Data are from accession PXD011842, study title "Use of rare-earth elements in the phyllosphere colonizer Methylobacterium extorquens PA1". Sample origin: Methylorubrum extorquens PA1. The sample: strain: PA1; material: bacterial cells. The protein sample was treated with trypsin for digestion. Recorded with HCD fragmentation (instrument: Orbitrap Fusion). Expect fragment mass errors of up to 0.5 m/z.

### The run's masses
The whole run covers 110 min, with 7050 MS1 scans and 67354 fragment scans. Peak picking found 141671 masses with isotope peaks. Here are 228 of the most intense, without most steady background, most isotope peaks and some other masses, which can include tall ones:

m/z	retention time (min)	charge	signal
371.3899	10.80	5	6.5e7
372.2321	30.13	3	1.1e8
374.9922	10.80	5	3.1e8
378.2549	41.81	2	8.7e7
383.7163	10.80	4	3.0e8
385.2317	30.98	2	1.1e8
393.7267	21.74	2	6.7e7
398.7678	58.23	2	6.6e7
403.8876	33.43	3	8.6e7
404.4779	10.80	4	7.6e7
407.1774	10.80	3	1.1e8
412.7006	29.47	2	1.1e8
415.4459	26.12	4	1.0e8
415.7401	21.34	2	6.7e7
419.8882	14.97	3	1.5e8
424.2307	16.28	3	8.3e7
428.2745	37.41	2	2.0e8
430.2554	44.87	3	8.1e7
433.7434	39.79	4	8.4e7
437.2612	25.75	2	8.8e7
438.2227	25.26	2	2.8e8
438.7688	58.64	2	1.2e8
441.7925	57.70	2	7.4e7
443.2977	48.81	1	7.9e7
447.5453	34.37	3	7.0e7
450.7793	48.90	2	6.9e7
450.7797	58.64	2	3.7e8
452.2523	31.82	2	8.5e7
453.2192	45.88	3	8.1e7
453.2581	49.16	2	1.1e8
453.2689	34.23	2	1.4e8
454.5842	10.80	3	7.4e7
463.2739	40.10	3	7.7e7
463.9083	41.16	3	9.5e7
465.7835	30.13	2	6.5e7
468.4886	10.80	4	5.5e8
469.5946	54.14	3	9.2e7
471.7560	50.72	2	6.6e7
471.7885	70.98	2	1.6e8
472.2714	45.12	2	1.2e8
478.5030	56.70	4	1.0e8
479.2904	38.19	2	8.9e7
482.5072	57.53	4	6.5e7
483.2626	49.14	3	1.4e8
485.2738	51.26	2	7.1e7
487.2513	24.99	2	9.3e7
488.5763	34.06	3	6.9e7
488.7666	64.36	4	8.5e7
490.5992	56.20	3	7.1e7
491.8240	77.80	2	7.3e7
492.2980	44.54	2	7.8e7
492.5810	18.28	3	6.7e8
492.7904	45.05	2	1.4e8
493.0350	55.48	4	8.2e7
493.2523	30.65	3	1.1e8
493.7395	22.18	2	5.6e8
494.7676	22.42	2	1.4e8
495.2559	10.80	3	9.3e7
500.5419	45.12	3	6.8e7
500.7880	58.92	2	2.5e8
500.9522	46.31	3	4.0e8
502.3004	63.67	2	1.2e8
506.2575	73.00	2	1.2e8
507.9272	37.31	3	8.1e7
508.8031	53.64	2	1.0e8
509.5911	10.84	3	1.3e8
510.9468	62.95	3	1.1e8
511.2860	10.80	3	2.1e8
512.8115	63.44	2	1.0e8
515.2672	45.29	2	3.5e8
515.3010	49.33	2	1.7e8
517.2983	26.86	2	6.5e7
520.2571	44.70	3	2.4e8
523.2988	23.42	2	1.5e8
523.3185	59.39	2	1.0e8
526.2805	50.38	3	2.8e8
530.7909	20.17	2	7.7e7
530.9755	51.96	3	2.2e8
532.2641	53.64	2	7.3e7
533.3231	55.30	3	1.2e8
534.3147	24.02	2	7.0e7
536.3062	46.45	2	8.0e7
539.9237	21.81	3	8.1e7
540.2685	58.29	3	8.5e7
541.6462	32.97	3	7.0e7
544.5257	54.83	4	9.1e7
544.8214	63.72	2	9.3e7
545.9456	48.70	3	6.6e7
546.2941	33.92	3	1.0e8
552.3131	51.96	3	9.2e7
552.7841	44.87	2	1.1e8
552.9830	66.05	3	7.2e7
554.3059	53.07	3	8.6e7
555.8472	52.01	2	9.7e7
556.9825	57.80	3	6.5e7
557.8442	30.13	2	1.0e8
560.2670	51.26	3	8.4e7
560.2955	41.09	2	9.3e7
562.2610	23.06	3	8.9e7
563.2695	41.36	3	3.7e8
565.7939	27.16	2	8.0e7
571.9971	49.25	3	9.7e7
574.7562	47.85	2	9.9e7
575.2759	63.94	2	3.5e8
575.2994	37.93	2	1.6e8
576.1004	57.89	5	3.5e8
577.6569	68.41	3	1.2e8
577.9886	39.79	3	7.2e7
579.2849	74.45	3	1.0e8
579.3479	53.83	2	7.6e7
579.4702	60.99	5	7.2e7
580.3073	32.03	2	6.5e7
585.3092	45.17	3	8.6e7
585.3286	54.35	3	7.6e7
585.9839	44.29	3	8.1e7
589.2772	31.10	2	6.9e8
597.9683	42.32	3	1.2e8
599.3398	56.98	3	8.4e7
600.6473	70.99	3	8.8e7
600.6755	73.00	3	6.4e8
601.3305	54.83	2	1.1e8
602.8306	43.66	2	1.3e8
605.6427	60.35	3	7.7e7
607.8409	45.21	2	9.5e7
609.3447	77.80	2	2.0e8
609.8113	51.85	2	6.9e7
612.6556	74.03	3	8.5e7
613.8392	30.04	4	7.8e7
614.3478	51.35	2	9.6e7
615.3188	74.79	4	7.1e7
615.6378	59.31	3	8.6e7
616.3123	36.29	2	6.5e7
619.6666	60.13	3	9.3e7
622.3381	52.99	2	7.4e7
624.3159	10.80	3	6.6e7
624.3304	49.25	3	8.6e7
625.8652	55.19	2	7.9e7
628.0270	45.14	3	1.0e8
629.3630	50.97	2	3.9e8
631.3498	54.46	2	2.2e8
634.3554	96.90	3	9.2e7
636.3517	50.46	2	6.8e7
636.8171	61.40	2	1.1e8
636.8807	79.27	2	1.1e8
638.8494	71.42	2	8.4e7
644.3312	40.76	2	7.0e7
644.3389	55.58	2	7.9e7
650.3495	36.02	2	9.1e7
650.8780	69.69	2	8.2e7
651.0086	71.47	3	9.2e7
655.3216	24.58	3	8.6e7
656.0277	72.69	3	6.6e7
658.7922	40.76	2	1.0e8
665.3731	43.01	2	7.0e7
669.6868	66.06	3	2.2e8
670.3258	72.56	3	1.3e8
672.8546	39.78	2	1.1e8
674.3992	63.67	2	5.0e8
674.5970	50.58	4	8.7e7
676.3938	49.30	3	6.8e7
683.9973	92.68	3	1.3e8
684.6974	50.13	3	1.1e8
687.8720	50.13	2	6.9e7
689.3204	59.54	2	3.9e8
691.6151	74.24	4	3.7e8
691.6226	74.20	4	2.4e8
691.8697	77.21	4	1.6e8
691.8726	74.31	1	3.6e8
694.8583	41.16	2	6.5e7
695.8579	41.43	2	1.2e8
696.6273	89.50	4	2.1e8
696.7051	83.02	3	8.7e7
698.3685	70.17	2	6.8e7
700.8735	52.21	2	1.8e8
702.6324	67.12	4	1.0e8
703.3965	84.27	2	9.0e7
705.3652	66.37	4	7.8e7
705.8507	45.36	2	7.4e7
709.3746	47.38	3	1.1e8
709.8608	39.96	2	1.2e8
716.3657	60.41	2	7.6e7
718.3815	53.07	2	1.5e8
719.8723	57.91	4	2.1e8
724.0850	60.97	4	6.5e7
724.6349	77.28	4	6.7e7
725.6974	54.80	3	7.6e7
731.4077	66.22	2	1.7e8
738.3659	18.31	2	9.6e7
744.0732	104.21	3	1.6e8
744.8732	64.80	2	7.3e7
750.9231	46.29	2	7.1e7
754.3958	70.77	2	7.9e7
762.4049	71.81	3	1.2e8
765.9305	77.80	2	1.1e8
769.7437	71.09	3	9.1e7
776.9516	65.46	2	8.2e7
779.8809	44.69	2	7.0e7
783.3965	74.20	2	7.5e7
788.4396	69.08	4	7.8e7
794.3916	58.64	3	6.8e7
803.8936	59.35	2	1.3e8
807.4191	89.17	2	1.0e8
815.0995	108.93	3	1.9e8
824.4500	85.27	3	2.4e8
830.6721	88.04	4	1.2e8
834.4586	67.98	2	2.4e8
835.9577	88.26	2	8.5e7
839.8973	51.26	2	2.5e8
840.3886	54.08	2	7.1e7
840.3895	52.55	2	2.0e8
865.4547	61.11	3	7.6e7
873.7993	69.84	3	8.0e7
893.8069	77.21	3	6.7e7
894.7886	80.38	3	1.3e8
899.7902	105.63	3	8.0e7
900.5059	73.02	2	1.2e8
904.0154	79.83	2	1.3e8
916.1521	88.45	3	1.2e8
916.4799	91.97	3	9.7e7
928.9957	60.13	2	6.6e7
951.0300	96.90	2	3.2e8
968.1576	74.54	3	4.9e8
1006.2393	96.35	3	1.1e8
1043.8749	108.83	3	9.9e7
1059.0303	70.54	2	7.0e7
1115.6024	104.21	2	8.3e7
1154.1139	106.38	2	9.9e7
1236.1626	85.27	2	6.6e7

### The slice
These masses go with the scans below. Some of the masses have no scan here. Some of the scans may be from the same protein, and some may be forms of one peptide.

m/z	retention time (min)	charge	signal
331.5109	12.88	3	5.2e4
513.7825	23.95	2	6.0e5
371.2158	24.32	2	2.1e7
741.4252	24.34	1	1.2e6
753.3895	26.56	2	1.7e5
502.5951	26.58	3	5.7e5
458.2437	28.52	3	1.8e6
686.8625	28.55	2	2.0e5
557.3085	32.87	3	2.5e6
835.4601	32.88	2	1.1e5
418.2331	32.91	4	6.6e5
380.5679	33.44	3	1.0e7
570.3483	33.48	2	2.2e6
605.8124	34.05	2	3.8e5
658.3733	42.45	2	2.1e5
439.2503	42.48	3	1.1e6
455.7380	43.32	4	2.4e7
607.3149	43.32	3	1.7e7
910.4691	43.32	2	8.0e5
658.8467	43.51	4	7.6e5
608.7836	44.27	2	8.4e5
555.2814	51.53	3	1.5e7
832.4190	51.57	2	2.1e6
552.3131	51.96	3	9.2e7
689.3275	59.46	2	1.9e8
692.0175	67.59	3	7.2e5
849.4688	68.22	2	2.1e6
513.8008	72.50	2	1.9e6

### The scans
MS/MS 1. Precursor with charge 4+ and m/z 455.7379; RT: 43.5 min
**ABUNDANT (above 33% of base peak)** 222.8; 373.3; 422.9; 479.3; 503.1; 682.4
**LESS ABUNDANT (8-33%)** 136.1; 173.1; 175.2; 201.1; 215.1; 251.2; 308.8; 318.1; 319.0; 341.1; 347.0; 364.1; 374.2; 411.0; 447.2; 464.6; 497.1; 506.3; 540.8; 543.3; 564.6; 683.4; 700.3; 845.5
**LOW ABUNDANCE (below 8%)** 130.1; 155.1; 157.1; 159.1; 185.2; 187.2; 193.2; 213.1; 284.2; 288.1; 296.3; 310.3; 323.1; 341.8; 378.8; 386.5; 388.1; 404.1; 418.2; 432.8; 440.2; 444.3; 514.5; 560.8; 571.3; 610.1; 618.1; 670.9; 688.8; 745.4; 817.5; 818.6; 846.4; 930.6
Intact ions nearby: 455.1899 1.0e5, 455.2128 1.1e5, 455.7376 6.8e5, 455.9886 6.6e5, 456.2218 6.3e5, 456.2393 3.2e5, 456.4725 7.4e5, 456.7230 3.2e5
Putative peptide: EAIDRDYIVEGDLRR [high]
From: Small ribosomal subunit protein uS13 (rpsM, A9W4R8, Methylorubrum extorquens)
What each peak is: 175.2 is y1+ +R; 444.3 is y3+ +LR; 222.8 is y3++; 308.8 is y5++ +GD; 373.3 is y6++ +E; 422.9 is y7++ +V; 479.3 is y8++ +I; 560.8 is y9++ +Y; 503.1 is y12+++ +DRD; 540.8 is y13+++ +I; 564.6 is y14+++ +A; 201.1 is b2+ +EA; 215.1 is b4++ +ID; 700.3 is b6+ +RD; 688.8 is b12++; 682.4 is b6-H2O+; 173.1 is a2+; 136.1 is imm. Y; 683.4 is b6-H2O+ M+1

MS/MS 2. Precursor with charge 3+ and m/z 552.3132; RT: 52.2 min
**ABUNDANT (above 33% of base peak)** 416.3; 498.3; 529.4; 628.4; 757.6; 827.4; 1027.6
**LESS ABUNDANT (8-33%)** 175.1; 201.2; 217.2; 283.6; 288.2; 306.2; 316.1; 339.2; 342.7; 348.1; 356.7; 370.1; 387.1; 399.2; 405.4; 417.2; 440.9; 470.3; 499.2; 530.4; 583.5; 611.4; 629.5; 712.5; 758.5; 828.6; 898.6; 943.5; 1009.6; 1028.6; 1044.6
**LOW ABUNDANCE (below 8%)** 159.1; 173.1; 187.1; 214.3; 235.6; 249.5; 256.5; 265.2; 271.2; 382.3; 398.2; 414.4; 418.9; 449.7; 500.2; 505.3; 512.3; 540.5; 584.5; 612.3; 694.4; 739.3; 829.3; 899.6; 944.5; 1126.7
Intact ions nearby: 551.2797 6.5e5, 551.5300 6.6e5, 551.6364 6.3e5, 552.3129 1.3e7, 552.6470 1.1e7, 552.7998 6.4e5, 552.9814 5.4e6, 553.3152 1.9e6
Putative peptide: RVNQLTDAEVLQIR [high]
From: Small ribosomal subunit protein uS13 (rpsM, A9W4R8, Methylorubrum extorquens)
What each peak is: 175.1 is y1+ +R; 288.2 is y2+ +I; 416.3 is y3+ +Q; 529.4 is y4+ +L; 265.2 is y4++; 628.4 is y5+ +V; 757.6 is y6+ +E; 943.5 is y8+ +DA; 1044.6 is y9+ +T; 370.1 is b3+ +RVN; 498.3 is b4+ +Q; 611.4 is b5+ +L; 306.2 is b5++; 712.5 is b6+ +T; 356.7 is b6++; 827.4 is b7+ +D; 414.4 is b7++; 898.6 is b8+ +A; 449.7 is b8++; 1027.6 is b9+ +E; 1126.7 is b10+ +V; 271.2 is y2-NH3+; 398.2 is y3-H2O+; 399.2 is y3-NH3+; 512.3 is y4-NH3+; 694.4 is b6-H2O+; 405.4 is b7-H2O++; 440.9 is b8-H2O++; 505.3 is b9-H2O++; 470.3 is a4+; 417.2 is y3+ M+1; 499.2 is b4+ M+1; 530.4 is y4+ M+1; 612.3 is b5+ M+1; 629.5 is y5+ M+1; 758.5 is y6+ M+1; 899.6 is b8+ M+1; 944.5 is y8+ M+1; 1028.6 is b9+ M+1

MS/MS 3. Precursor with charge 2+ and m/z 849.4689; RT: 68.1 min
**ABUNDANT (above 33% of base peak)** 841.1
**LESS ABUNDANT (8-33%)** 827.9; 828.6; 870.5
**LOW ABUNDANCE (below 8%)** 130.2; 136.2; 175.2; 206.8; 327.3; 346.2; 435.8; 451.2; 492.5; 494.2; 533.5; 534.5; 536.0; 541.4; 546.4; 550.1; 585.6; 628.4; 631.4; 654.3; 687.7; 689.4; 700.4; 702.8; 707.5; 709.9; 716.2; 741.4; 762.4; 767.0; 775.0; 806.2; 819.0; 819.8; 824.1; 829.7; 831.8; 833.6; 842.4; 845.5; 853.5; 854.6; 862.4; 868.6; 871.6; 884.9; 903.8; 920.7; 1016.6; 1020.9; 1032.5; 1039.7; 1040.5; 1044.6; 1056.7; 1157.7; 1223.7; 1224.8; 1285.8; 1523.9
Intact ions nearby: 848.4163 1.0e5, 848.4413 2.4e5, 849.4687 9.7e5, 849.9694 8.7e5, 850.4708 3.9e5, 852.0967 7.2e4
Relative to scan 2, this peptide measures about 43.01 Da heavier. The peaks in common include that scan's y1+, y5+ and y9+. Moved by the same mass: that scan's b5+ to 654.3, b7+ to 870.5.
Putative peptide: (+43.01)-RVNQLTDAEVLQIR [medium]
From: Small ribosomal subunit protein uS13 (rpsM, A9W4R8, Methylorubrum extorquens), if the peptide is right
What each peak is: 175.2 is y1+ +R; 628.4 is y5+; 828.6 is y7+ +AE; 1044.6 is y9+ +TD; 654.3 is b5+; 870.5 is b7+ +TD; 536.0 is b9++ +AE; 1523.9 is b13+; 853.5 is b7-NH3+; 829.7 is y7+ M+1; 854.6 is b7-NH3+ M+1; 871.6 is b7+ M+1

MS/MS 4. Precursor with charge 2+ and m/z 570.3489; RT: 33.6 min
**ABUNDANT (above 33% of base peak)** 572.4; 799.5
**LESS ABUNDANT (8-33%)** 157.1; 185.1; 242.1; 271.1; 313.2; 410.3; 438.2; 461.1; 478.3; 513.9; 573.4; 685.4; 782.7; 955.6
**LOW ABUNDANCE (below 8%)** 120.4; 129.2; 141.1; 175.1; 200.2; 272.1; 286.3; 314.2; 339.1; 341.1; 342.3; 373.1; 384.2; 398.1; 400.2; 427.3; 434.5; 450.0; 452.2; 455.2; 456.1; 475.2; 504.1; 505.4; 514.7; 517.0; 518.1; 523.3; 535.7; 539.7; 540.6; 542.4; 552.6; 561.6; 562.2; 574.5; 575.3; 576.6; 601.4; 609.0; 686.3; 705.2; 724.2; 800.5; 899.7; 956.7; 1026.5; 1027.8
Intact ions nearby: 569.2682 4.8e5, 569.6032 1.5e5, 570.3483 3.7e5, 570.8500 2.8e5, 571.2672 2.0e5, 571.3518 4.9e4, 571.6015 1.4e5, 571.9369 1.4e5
Putative peptide: IAGVNIPTAKR [high]
From: Small ribosomal subunit protein uS13 (rpsM, A9W4R8, Methylorubrum extorquens)
What each peak is: 175.1 is y1+ +R; 475.2 is y4+ +TAK; 572.4 is y5+ +P; 685.4 is y6+ +I; 799.5 is y7+ +N; 400.2 is y7++; 955.6 is y9+ +GV; 478.3 is y9++; 1026.5 is y10+ +A; 513.9 is y10++; 185.1 is b2+ +IA; 242.1 is b3+ +G; 341.1 is b4+ +V; 455.2 is b5+ +N; 438.2 is b5-NH3+; 313.2 is a4+; 427.3 is a5+; 157.1 is a2+ or y1-H2O+; 573.4 is y5+ M+1; 686.3 is y6+ M+1; 800.5 is y7+ M+1; 956.7 is y9+ M+1

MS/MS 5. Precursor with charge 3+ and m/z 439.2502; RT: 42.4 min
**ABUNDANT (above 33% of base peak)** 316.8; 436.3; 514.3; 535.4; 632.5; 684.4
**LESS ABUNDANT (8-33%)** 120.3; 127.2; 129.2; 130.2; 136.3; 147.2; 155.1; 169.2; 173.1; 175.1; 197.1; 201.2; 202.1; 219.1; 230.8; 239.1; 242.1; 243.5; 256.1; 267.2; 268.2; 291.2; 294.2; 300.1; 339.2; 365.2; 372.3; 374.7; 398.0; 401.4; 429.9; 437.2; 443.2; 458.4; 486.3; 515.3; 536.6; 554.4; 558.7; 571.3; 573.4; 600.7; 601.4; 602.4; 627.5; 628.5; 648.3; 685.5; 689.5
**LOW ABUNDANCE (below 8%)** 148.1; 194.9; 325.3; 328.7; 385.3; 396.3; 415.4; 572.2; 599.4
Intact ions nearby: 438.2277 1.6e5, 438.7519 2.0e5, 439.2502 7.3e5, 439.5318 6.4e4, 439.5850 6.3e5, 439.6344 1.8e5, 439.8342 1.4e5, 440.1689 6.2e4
Putative peptide: VREEIGPVAAFK [high]
From: Putative Propionate-CoA ligase (Propionyl-CoA synthetase) (PrpE-like) (TK0001_3977, A0A2N9AT87, Methylorubrum extorquens)
What each peak is: 147.2 is y1+ +K; 294.2 is y2+ +F; 365.2 is y3+ +A; 436.3 is y4+ +A; 535.4 is y5+ +V; 632.5 is y6+ +P; 316.8 is y6++; 689.5 is y7+ +G; 256.1 is b2+ +VR; 385.3 is b3+ +E; 514.3 is b4+ +E; 684.4 is b6+ +IG; 486.3 is a4+; 599.4 is a5+; 515.3 is b4+ M+1; 685.5 is b6+ M+1

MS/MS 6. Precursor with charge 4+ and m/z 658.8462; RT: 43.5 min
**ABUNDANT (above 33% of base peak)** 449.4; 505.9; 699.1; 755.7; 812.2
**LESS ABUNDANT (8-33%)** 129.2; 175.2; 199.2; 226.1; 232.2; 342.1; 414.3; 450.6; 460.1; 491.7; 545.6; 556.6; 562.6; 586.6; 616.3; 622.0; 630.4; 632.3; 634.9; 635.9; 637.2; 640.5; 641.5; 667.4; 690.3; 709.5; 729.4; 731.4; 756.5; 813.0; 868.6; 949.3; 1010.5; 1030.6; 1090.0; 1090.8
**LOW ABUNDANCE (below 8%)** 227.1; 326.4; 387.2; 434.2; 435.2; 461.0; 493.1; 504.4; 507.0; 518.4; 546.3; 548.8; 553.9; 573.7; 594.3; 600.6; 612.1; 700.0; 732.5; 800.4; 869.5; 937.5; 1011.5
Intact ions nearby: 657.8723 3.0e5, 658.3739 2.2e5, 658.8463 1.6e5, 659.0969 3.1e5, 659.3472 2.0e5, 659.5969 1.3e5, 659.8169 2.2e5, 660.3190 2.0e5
Putative peptide: STHKPDAC(+57.02)LILQRPQGEAGLVEGR [high]
From: Putative Propionate-CoA ligase (Propionyl-CoA synthetase) (PrpE-like) (TK0001_3977, A0A2N9AT87, Methylorubrum extorquens)
What each peak is: 175.2 is y1+ +R; 232.2 is y2+ +G; 460.1 is y4+ +VE; 630.4 is y6+ +GL; 634.9 is y12++; 699.1 is y13++ +Q; 755.7 is y14++ +L; 812.2 is y15++ +I; 868.6 is y16++ +L; 1090.0 is y20++; 326.4 is b3+ +STH; 449.4 is b8++; 1010.5 is b9+ +L; 505.9 is b9++; 562.6 is b10++ +I; 1030.6 is b19++; 800.4 is b14-H2O++; 461.0 is y4+ M+1; 1011.5 is b9+ M+1

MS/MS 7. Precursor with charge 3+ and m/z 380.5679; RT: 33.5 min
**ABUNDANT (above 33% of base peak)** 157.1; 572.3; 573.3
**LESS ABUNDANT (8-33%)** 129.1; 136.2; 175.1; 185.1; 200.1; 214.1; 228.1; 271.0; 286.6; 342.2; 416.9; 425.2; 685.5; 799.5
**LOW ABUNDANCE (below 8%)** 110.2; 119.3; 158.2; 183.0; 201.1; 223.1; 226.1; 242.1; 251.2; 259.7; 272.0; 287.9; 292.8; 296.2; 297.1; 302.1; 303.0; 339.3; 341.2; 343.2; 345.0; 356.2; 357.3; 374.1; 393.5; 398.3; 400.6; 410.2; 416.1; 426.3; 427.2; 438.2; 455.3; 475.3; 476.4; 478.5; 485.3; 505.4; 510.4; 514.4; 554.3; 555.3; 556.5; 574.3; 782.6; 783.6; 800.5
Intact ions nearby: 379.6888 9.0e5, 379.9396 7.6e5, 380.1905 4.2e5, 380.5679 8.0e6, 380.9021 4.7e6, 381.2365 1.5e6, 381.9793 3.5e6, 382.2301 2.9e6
Same neutral mass as scan 4, at another charge and at about the same time. The peaks in common include that scan's b4+, b5+, y1+, y4+, y5+, y6+, y7+ and y9++.
Putative peptide: IAGVNIPTAKR [high]
From: Small ribosomal subunit protein uS13 (rpsM, A9W4R8, Methylorubrum extorquens)
What each peak is: 175.1 is y1+ +R; 374.1 is y3+ +AK; 475.3 is y4+ +T; 572.3 is y5+ +P; 286.6 is y5++; 685.5 is y6+ +I; 799.5 is y7+ +N; 478.5 is y9++ +GV; 185.1 is b2+ +IA; 242.1 is b3+ +G; 341.2 is b4+ +V; 455.3 is b5+ +N; 228.1 is b5++; 356.2 is y3-H2O+; 214.1 is a3+; 157.1 is y1-H2O+ or a2+; 573.3 is y5+ M+1; 800.5 is y7+ M+1

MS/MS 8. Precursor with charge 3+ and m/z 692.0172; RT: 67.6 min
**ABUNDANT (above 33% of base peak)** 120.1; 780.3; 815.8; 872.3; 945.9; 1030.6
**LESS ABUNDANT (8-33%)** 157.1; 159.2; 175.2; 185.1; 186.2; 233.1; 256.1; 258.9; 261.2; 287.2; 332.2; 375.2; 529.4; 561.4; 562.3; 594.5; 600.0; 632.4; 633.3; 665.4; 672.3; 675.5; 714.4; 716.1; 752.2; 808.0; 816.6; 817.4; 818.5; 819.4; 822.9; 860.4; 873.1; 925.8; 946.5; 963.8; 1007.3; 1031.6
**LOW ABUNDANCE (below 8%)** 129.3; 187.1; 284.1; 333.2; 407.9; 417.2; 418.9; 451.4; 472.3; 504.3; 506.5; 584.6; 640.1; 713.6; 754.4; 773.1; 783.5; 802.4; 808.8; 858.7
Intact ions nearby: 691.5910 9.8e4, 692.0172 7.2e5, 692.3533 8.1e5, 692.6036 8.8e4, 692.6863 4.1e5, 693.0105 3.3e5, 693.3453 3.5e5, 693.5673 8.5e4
Putative peptide: ALFLAGERADPDSVAWAER [high]
From: Putative Propionate-CoA ligase (Propionyl-CoA synthetase) (PrpE-like) (TK0001_3977, A0A2N9AT87, Methylorubrum extorquens)
What each peak is: 175.2 is y1+ +R; 375.2 is y3+ +AE; 561.4 is y4+ +W; 632.4 is y5+ +A; 818.5 is y7+ +SV; 1030.6 is y9+ +PD; 780.3 is y14++; 815.8 is y15++ +A; 872.3 is y16++ +L; 945.9 is y17++ +F; 185.1 is b2+ +AL; 332.2 is b3+ +F; 858.7 is b8+; 672.3 is b13++; 714.4 is y6-NH3+; 600.0 is y11-H2O++; 157.1 is a2+ or y1-H2O+; 287.2 is y2-NH3+ or b6++; 120.1 is imm. F; 159.2 is imm. W; 633.3 is y5+ M+1; 819.4 is y7+ M+1; 1031.6 is y9+ M+1

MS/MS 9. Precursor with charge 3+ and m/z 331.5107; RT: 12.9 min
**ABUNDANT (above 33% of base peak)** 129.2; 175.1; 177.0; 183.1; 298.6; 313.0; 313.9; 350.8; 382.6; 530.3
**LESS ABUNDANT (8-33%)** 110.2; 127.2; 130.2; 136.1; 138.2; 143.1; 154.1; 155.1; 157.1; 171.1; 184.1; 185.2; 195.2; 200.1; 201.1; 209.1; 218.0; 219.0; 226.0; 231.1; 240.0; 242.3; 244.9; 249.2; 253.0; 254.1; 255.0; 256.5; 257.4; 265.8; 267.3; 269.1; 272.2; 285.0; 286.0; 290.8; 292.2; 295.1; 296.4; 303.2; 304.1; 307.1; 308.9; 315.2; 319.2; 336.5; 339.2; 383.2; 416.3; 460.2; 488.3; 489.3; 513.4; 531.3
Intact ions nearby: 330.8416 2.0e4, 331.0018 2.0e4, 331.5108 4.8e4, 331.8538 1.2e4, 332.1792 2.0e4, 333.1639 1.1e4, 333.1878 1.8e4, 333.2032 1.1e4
Putative peptide: EVSM(+15.99)NIKR [high]
From: Small ribosomal subunit protein uS13 (rpsM, A9W4R8, Methylorubrum extorquens)
What each peak is: 175.1 is y1+ +R; 303.2 is y2+ +K; 416.3 is y3+ +I; 530.3 is y4+ +N; 265.8 is y4++; 339.2 is y5++ +M(+15.99); 382.6 is y6++ +S; 531.3 is y4+ M+1

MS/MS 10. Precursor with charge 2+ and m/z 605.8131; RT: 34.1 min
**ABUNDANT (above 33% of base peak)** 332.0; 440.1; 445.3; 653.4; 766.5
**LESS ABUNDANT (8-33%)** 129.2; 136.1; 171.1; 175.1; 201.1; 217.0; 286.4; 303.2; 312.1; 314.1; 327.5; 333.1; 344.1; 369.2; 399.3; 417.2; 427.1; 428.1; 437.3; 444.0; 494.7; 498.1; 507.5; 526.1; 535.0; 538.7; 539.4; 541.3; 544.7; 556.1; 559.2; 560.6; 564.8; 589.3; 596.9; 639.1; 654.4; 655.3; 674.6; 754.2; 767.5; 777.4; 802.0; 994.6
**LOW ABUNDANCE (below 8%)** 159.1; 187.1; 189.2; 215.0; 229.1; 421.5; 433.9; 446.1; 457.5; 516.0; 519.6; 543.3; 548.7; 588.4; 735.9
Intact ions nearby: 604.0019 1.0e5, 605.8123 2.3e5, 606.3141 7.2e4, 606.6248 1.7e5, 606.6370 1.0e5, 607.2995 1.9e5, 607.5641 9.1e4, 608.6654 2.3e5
Putative peptide: TDDIINVAGHR [high]
From: Putative Propionate-CoA ligase (Propionyl-CoA synthetase) (PrpE-like) (TK0001_3977, A0A2N9AT87, Methylorubrum extorquens)
What each peak is: 175.1 is y1+ +R; 312.1 is y2+ +H; 369.2 is y3+ +G; 440.1 is y4+ +A; 539.4 is y5+ +V; 653.4 is y6+ +N; 327.5 is y6++; 766.5 is y7+ +I; 994.6 is y9+ +DI; 498.1 is y9++; 217.0 is b2+ +TD; 332.0 is b3+ +D; 445.3 is b4+ +I; 314.1 is b3-H2O+; 427.1 is b4-H2O+; 189.2 is a2+; 417.2 is a4+; 596.9 is parent-H2O++; 446.1 is b4+ M+1; 767.5 is y7+ M+1

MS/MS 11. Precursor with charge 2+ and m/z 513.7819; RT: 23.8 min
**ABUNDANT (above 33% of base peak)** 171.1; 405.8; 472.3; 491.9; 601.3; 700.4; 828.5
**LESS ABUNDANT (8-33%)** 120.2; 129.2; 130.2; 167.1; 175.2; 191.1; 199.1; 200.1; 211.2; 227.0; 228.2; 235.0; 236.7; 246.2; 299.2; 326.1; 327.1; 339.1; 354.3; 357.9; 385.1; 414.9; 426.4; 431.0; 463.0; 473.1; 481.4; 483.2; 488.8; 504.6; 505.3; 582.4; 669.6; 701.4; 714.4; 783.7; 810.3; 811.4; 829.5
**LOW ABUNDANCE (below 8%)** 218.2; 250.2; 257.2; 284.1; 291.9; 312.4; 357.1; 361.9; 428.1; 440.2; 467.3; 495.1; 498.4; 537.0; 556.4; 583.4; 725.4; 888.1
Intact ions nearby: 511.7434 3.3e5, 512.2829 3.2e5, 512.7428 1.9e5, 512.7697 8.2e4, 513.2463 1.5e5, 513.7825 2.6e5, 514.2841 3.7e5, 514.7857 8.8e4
Putative peptide: VVQVEPEAR [high]
From: DnaJ-like protein (TK0001_5254, A0A2N9AX05, Methylorubrum extorquens)
What each peak is: 175.2 is y1+ +R; 246.2 is y2+ +A; 472.3 is y4+ +PE; 236.7 is y4++; 601.3 is y5+ +E; 700.4 is y6+ +V; 828.5 is y7+ +Q; 414.9 is y7++; 199.1 is b2+ +VV; 327.1 is b3+ +Q; 426.4 is b4+ +V; 228.2 is y2-H2O+; 405.8 is y7-H2O++; 171.1 is a2+; 299.2 is a3+; 701.4 is y6+ M+1; 829.5 is y7+ M+1

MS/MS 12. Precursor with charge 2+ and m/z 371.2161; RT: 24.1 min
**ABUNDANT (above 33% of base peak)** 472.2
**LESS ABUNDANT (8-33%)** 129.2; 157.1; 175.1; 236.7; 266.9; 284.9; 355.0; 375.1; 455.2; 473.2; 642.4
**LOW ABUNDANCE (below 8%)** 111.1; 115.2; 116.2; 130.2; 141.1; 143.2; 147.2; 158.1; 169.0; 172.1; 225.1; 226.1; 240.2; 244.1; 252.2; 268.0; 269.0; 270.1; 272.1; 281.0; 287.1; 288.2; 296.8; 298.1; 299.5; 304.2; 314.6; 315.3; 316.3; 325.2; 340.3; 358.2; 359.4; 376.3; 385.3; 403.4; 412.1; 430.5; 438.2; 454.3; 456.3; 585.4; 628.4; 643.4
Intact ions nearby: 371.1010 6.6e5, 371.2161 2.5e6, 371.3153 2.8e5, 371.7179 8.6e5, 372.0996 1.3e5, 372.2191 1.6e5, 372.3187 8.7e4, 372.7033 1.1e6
Putative peptide: VGIPAER [high]
From: Small ribosomal subunit protein uS13 (rpsM, A9W4R8, Methylorubrum extorquens)
What each peak is: 175.1 is y1+ +R; 304.2 is y2+ +E; 375.1 is y3+ +A; 472.2 is y4+ +P; 236.7 is y4++; 585.4 is y5+ +I; 642.4 is y6+ +G; 157.1 is b2+ +VG; 287.1 is y2-NH3+; 454.3 is y4-H2O+; 455.2 is y4-NH3+; 129.2 is a2+; 376.3 is y3+ M+1; 456.3 is y4-NH3+ M+1; 473.2 is y4+ M+1; 643.4 is y6+ M+1

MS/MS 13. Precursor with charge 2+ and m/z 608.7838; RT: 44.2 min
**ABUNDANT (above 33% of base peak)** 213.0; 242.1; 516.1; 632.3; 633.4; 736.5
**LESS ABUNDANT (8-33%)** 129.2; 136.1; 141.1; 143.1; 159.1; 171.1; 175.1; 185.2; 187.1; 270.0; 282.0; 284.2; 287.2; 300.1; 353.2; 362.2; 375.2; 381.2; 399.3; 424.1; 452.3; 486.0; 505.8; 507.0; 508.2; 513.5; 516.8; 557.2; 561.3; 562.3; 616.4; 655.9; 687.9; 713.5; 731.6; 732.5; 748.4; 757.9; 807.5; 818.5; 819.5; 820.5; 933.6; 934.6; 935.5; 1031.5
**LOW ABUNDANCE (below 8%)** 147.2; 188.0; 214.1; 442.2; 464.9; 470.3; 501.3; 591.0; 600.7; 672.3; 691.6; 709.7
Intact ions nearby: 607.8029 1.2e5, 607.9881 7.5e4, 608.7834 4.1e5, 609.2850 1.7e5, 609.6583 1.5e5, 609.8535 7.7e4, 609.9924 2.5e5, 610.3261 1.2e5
Relative to scan 8, this peptide measures about 857.48 Da lighter. The peaks in common include that scan's y1+, y3+, y4+, y5+ and y7+.
Putative peptide: ADPDSVAWAER [high]
From: Putative Propionate-CoA ligase (Propionyl-CoA synthetase) (PrpE-like) (TK0001_3977, A0A2N9AT87, Methylorubrum extorquens)
What each peak is: 175.1 is y1+ +R; 375.2 is y3+ +AE; 561.3 is y4+ +W; 632.3 is y5+ +A; 818.5 is y7+ +SV; 933.6 is y8+ +D; 516.1 is y9++ +P; 187.1 is b2+ +AD; 284.2 is b3+ +P; 287.2 is y2-NH3+; 381.2 is b4-H2O+

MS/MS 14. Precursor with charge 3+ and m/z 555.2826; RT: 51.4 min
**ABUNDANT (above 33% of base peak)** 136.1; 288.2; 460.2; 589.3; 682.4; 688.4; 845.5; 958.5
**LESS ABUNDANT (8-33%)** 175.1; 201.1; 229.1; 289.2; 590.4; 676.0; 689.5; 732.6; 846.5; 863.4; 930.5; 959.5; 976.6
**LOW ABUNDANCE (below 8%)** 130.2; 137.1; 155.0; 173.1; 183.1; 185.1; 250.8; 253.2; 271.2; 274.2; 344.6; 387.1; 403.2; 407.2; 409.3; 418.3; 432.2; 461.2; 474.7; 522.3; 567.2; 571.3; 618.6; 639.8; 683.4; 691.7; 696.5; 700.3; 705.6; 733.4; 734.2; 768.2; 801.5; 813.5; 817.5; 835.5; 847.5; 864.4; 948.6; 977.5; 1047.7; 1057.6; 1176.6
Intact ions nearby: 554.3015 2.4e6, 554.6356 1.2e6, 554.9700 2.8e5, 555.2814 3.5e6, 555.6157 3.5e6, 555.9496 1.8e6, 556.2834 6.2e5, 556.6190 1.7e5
Compared with scan 1, this peptide measures about 156.10 Da lighter. Shared peaks include scan 1's b2+, b6+ and y1+. Moved by the same mass: that scan's y3+ to 288.2 (y2+ here).
Putative peptide: EAIDRDYIVEGDLR [high]
From: Small ribosomal subunit protein uS13 (rpsM, A9W4R8, Methylorubrum extorquens)
What each peak is: 175.1 is y1+ +R; 288.2 is y2+ +L; 403.2 is y3+ +D; 460.2 is y4+ +G; 589.3 is y5+ +E; 688.4 is y6+ +V; 801.5 is y7+ +I; 676.0 is y11++; 732.6 is y12++ +I; 201.1 is b2+ +EA; 700.3 is b6+; 863.4 is b7+ +Y; 432.2 is b7++; 976.6 is b8+ +I; 271.2 is y2-NH3+; 571.3 is y5-H2O+; 183.1 is b2-H2O+; 682.4 is b6-H2O+; 958.5 is b8-H2O+; 1057.6 is b9-H2O+; 173.1 is a2+; 136.1 is imm. Y; 461.2 is y4+ M+1; 590.4 is y5+ M+1; 689.5 is y6+ M+1; 864.4 is b7+ M+1; 959.5 is b8-H2O+ M+1; 977.5 is b8+ M+1

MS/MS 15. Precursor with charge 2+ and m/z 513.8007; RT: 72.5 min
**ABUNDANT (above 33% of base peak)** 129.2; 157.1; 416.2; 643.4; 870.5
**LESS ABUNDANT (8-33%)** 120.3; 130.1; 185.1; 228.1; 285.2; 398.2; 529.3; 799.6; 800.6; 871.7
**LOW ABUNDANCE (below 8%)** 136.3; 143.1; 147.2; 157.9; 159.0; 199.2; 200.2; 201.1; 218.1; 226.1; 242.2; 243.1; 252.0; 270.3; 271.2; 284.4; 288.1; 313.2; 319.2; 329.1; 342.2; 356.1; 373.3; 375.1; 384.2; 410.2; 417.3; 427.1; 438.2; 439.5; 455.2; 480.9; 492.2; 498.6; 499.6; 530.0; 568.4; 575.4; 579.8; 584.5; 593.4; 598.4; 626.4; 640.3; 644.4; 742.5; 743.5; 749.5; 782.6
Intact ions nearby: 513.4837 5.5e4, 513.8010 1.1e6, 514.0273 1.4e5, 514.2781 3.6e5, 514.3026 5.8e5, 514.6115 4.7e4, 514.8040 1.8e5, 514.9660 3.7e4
Putative peptide: (+43.01)-IAGVNIPTAK [fairly high]
From: Small ribosomal subunit protein uS13 (rpsM, A9W4R8, Methylorubrum extorquens)
What each peak is: 147.2 is y1+ +K; 218.1 is y2+ +A; 319.2 is y3+ +T; 416.2 is y4+ +P; 529.3 is y5+ +I; 643.4 is y6+ +N; 742.5 is y7+ +V; 799.6 is y8+ +G; 870.5 is y9+ +A; 157.1 is b1+ +(+43.01)-I; 228.1 is b2+ +A; 285.2 is b3+ +G; 384.2 is b4+ +V; 398.2 is y4-H2O+; 626.4 is y6-NH3+; 782.6 is y8-NH3+; 129.2 is a1+; 417.3 is y4+ M+1; 644.4 is y6+ M+1; 800.6 is y8+ M+1; 871.7 is y9+ M+1

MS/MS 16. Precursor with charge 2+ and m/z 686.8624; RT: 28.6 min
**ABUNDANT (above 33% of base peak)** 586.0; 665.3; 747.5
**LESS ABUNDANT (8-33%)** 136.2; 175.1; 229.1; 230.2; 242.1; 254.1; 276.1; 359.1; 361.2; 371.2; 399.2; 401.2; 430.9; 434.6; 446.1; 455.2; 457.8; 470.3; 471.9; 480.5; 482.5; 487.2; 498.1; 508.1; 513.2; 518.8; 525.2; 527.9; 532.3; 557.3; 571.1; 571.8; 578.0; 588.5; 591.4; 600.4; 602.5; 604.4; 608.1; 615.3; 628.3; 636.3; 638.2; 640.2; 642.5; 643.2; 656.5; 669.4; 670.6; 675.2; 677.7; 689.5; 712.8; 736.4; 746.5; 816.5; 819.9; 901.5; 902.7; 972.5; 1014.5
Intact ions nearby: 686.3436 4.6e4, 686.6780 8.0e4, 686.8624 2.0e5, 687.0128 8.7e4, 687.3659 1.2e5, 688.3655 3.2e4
Putative peptide: SDRLPAEAVTSAR [high]
From: Ribosome maturation factor RimM (rimM, A9W0G2, Methylorubrum extorquens)
What each peak is: 604.4 is y6+; 901.5 is y9+ +PAE; 1014.5 is y10+ +L; 586.0 is y11++ +R; 359.1 is b3+ +SDR; 640.2 is b6+ +LPA; 229.1 is y2-NH3+; 455.2 is b4-NH3+; 175.1 is y1+ or a2+

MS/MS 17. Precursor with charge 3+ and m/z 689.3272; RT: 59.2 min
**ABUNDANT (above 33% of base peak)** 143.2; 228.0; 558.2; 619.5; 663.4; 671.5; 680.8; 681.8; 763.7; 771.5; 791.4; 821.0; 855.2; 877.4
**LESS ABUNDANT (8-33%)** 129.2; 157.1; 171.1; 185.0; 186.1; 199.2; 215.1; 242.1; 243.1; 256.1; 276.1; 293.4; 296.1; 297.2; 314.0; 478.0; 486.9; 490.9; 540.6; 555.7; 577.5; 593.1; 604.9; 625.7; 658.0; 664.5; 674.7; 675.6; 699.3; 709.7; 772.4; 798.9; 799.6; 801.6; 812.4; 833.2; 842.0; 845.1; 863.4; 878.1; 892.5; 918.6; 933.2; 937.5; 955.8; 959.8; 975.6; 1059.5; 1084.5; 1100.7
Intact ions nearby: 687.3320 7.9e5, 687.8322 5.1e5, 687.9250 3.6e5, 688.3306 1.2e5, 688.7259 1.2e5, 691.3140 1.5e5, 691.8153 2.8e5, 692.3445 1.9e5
Putative peptide: unknown

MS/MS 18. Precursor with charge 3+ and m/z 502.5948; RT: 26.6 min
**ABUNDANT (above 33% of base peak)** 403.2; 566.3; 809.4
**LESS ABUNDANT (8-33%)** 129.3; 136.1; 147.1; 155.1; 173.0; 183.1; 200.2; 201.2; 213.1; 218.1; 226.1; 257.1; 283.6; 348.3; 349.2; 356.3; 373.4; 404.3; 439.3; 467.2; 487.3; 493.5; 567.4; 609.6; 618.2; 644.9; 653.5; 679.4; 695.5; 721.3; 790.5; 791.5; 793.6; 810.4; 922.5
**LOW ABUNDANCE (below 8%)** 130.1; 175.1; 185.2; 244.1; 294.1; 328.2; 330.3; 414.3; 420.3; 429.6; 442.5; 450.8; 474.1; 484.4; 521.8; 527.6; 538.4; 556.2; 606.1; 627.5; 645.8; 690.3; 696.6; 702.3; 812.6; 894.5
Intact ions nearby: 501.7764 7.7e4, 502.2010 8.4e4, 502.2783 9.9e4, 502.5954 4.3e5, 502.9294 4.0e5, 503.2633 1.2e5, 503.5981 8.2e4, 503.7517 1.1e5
Putative peptide: EAAGRVENIYGQAK [high]
From: CsbD family protein (KEC54_14145, A0A1P8QU50, Methylorubrum extorquens)
What each peak is: 147.1 is y1+ +K; 218.1 is y2+ +A; 403.2 is y4+ +GQ; 566.3 is y5+ +Y; 679.4 is y6+ +I; 793.6 is y7+ +N; 922.5 is y8+ +E; 618.2 is y11++ +GRV; 653.5 is y12++ +A; 414.3 is b8++; 644.9 is b12++; 200.2 is y2-H2O+; 328.2 is y3-H2O+; 183.1 is b2-H2O+; 467.2 is b5-H2O+; 348.3 is b7-H2O++; 809.4 is b8-H2O+; 244.1 is a3+; 136.1 is imm. Y; 404.3 is y4+ M+1; 567.4 is y5+ M+1; 810.4 is b8-H2O+ M+1

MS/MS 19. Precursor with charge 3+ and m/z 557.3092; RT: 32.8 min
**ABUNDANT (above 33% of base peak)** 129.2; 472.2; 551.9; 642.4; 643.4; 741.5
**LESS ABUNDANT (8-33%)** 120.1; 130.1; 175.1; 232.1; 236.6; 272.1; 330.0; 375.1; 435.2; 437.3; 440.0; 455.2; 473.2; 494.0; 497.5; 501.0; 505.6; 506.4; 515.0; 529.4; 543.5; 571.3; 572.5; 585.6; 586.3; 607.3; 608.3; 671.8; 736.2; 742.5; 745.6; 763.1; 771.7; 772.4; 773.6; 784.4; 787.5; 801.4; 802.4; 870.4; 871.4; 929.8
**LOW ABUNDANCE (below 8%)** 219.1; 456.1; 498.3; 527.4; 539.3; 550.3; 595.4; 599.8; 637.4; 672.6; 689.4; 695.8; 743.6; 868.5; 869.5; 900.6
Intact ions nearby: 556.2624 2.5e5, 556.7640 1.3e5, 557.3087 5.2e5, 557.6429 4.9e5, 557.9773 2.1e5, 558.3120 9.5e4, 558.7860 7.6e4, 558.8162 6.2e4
Compared with scan 12, this peptide measures about 928.49 Da heavier. Recurring here: that scan's y1+, y3+, y4+, y4++ and y6+.
Putative peptide: KAEEITEKVGIPAER [high]
From: Small ribosomal subunit protein uS13 (rpsM, A9W4R8, Methylorubrum extorquens)
What each peak is: 175.1 is y1+ +R; 375.1 is y3+ +AE; 472.2 is y4+ +P; 236.6 is y4++; 642.4 is y6+ +GI; 741.5 is y7+ +V; 869.5 is y8+ +K; 435.2 is y8++; 550.3 is y10++ +TE; 607.3 is y11++ +I; 671.8 is y12++ +E; 736.2 is y13++ +E; 771.7 is y14++ +A; 571.3 is b5+; 672.6 is b6+ +T; 801.4 is b7+ +E; 543.5 is b10++ +KVG; 599.8 is b11++ +I; 455.2 is y4-NH3+; 515.0 is b9++ or y14+++; 473.2 is y4+ M+1; 643.4 is y6+ M+1; 742.5 is y7+ M+1; 802.4 is b7+ M+1

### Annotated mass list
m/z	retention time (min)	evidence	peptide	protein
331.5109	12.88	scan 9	EVSM(+15.99)NIKR	rpsM
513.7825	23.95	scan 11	VVQVEPEAR	DnaJ-like protein (A0A2N9AX05)
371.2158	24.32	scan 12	VGIPAER	rpsM
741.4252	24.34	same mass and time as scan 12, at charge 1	VGIPAER	rpsM
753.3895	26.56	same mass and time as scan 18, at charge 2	EAAGRVENIYGQAK	CsbD family protein (A0A1P8QU50)
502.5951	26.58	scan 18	EAAGRVENIYGQAK	CsbD family protein (A0A1P8QU50)
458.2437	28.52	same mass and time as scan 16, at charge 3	SDRLPAEAVTSAR	rimM
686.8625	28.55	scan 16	SDRLPAEAVTSAR	rimM
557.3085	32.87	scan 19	KAEEITEKVGIPAER	rpsM
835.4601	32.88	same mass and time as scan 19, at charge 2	KAEEITEKVGIPAER	rpsM
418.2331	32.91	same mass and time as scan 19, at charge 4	KAEEITEKVGIPAER	rpsM
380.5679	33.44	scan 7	IAGVNIPTAKR	rpsM
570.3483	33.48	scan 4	IAGVNIPTAKR	rpsM
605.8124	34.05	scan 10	TDDIINVAGHR	Putative Propionate-CoA ligase (Propionyl-CoA synthetase) (PrpE-like) (A0A2N9AT87)
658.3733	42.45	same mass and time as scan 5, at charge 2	VREEIGPVAAFK	Putative Propionate-CoA ligase (Propionyl-CoA synthetase) (PrpE-like) (A0A2N9AT87)
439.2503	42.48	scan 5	VREEIGPVAAFK	Putative Propionate-CoA ligase (Propionyl-CoA synthetase) (PrpE-like) (A0A2N9AT87)
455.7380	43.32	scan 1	EAIDRDYIVEGDLRR	rpsM
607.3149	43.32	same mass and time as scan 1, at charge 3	EAIDRDYIVEGDLRR	rpsM
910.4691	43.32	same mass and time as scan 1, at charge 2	EAIDRDYIVEGDLRR	rpsM
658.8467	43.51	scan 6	STHKPDAC(+57.02)LILQRPQGEAGLVEGR	Putative Propionate-CoA ligase (Propionyl-CoA synthetase) (PrpE-like) (A0A2N9AT87)
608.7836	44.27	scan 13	ADPDSVAWAER	Putative Propionate-CoA ligase (Propionyl-CoA synthetase) (PrpE-like) (A0A2N9AT87)
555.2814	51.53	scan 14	EAIDRDYIVEGDLR	rpsM
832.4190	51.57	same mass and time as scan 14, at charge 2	EAIDRDYIVEGDLR	rpsM
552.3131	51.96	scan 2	RVNQLTDAEVLQIR	rpsM
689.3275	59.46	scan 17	unlabelled	-
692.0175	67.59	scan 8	ALFLAGERADPDSVAWAER	Putative Propionate-CoA ligase (Propionyl-CoA synthetase) (PrpE-like) (A0A2N9AT87)
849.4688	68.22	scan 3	(+43.01)-RVNQLTDAEVLQIR (uncertain)	rpsM, if the peptide is right
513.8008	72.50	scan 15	(+43.01)-IAGVNIPTAK	rpsM

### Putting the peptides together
- Scans 1, 2, 4, 7, 9, 12, 14, 15 and 19: 8 peptides of Small ribosomal subunit protein uS13 (rpsM, A9W4R8, Methylorubrum extorquens). These scans cover residues 4-14 and 29-80 of its 122 residues. Scan 3 may belong here too.
- Scans 5, 6, 8, 10 and 13: 5 peptides of Putative Propionate-CoA ligase (Propionyl-CoA synthetase) (PrpE-like) (TK0001_3977, A0A2N9AT87, Methylorubrum extorquens). These scans cover residues 196-219, 374-392, 508-518 and 576-587 of its 643 residues.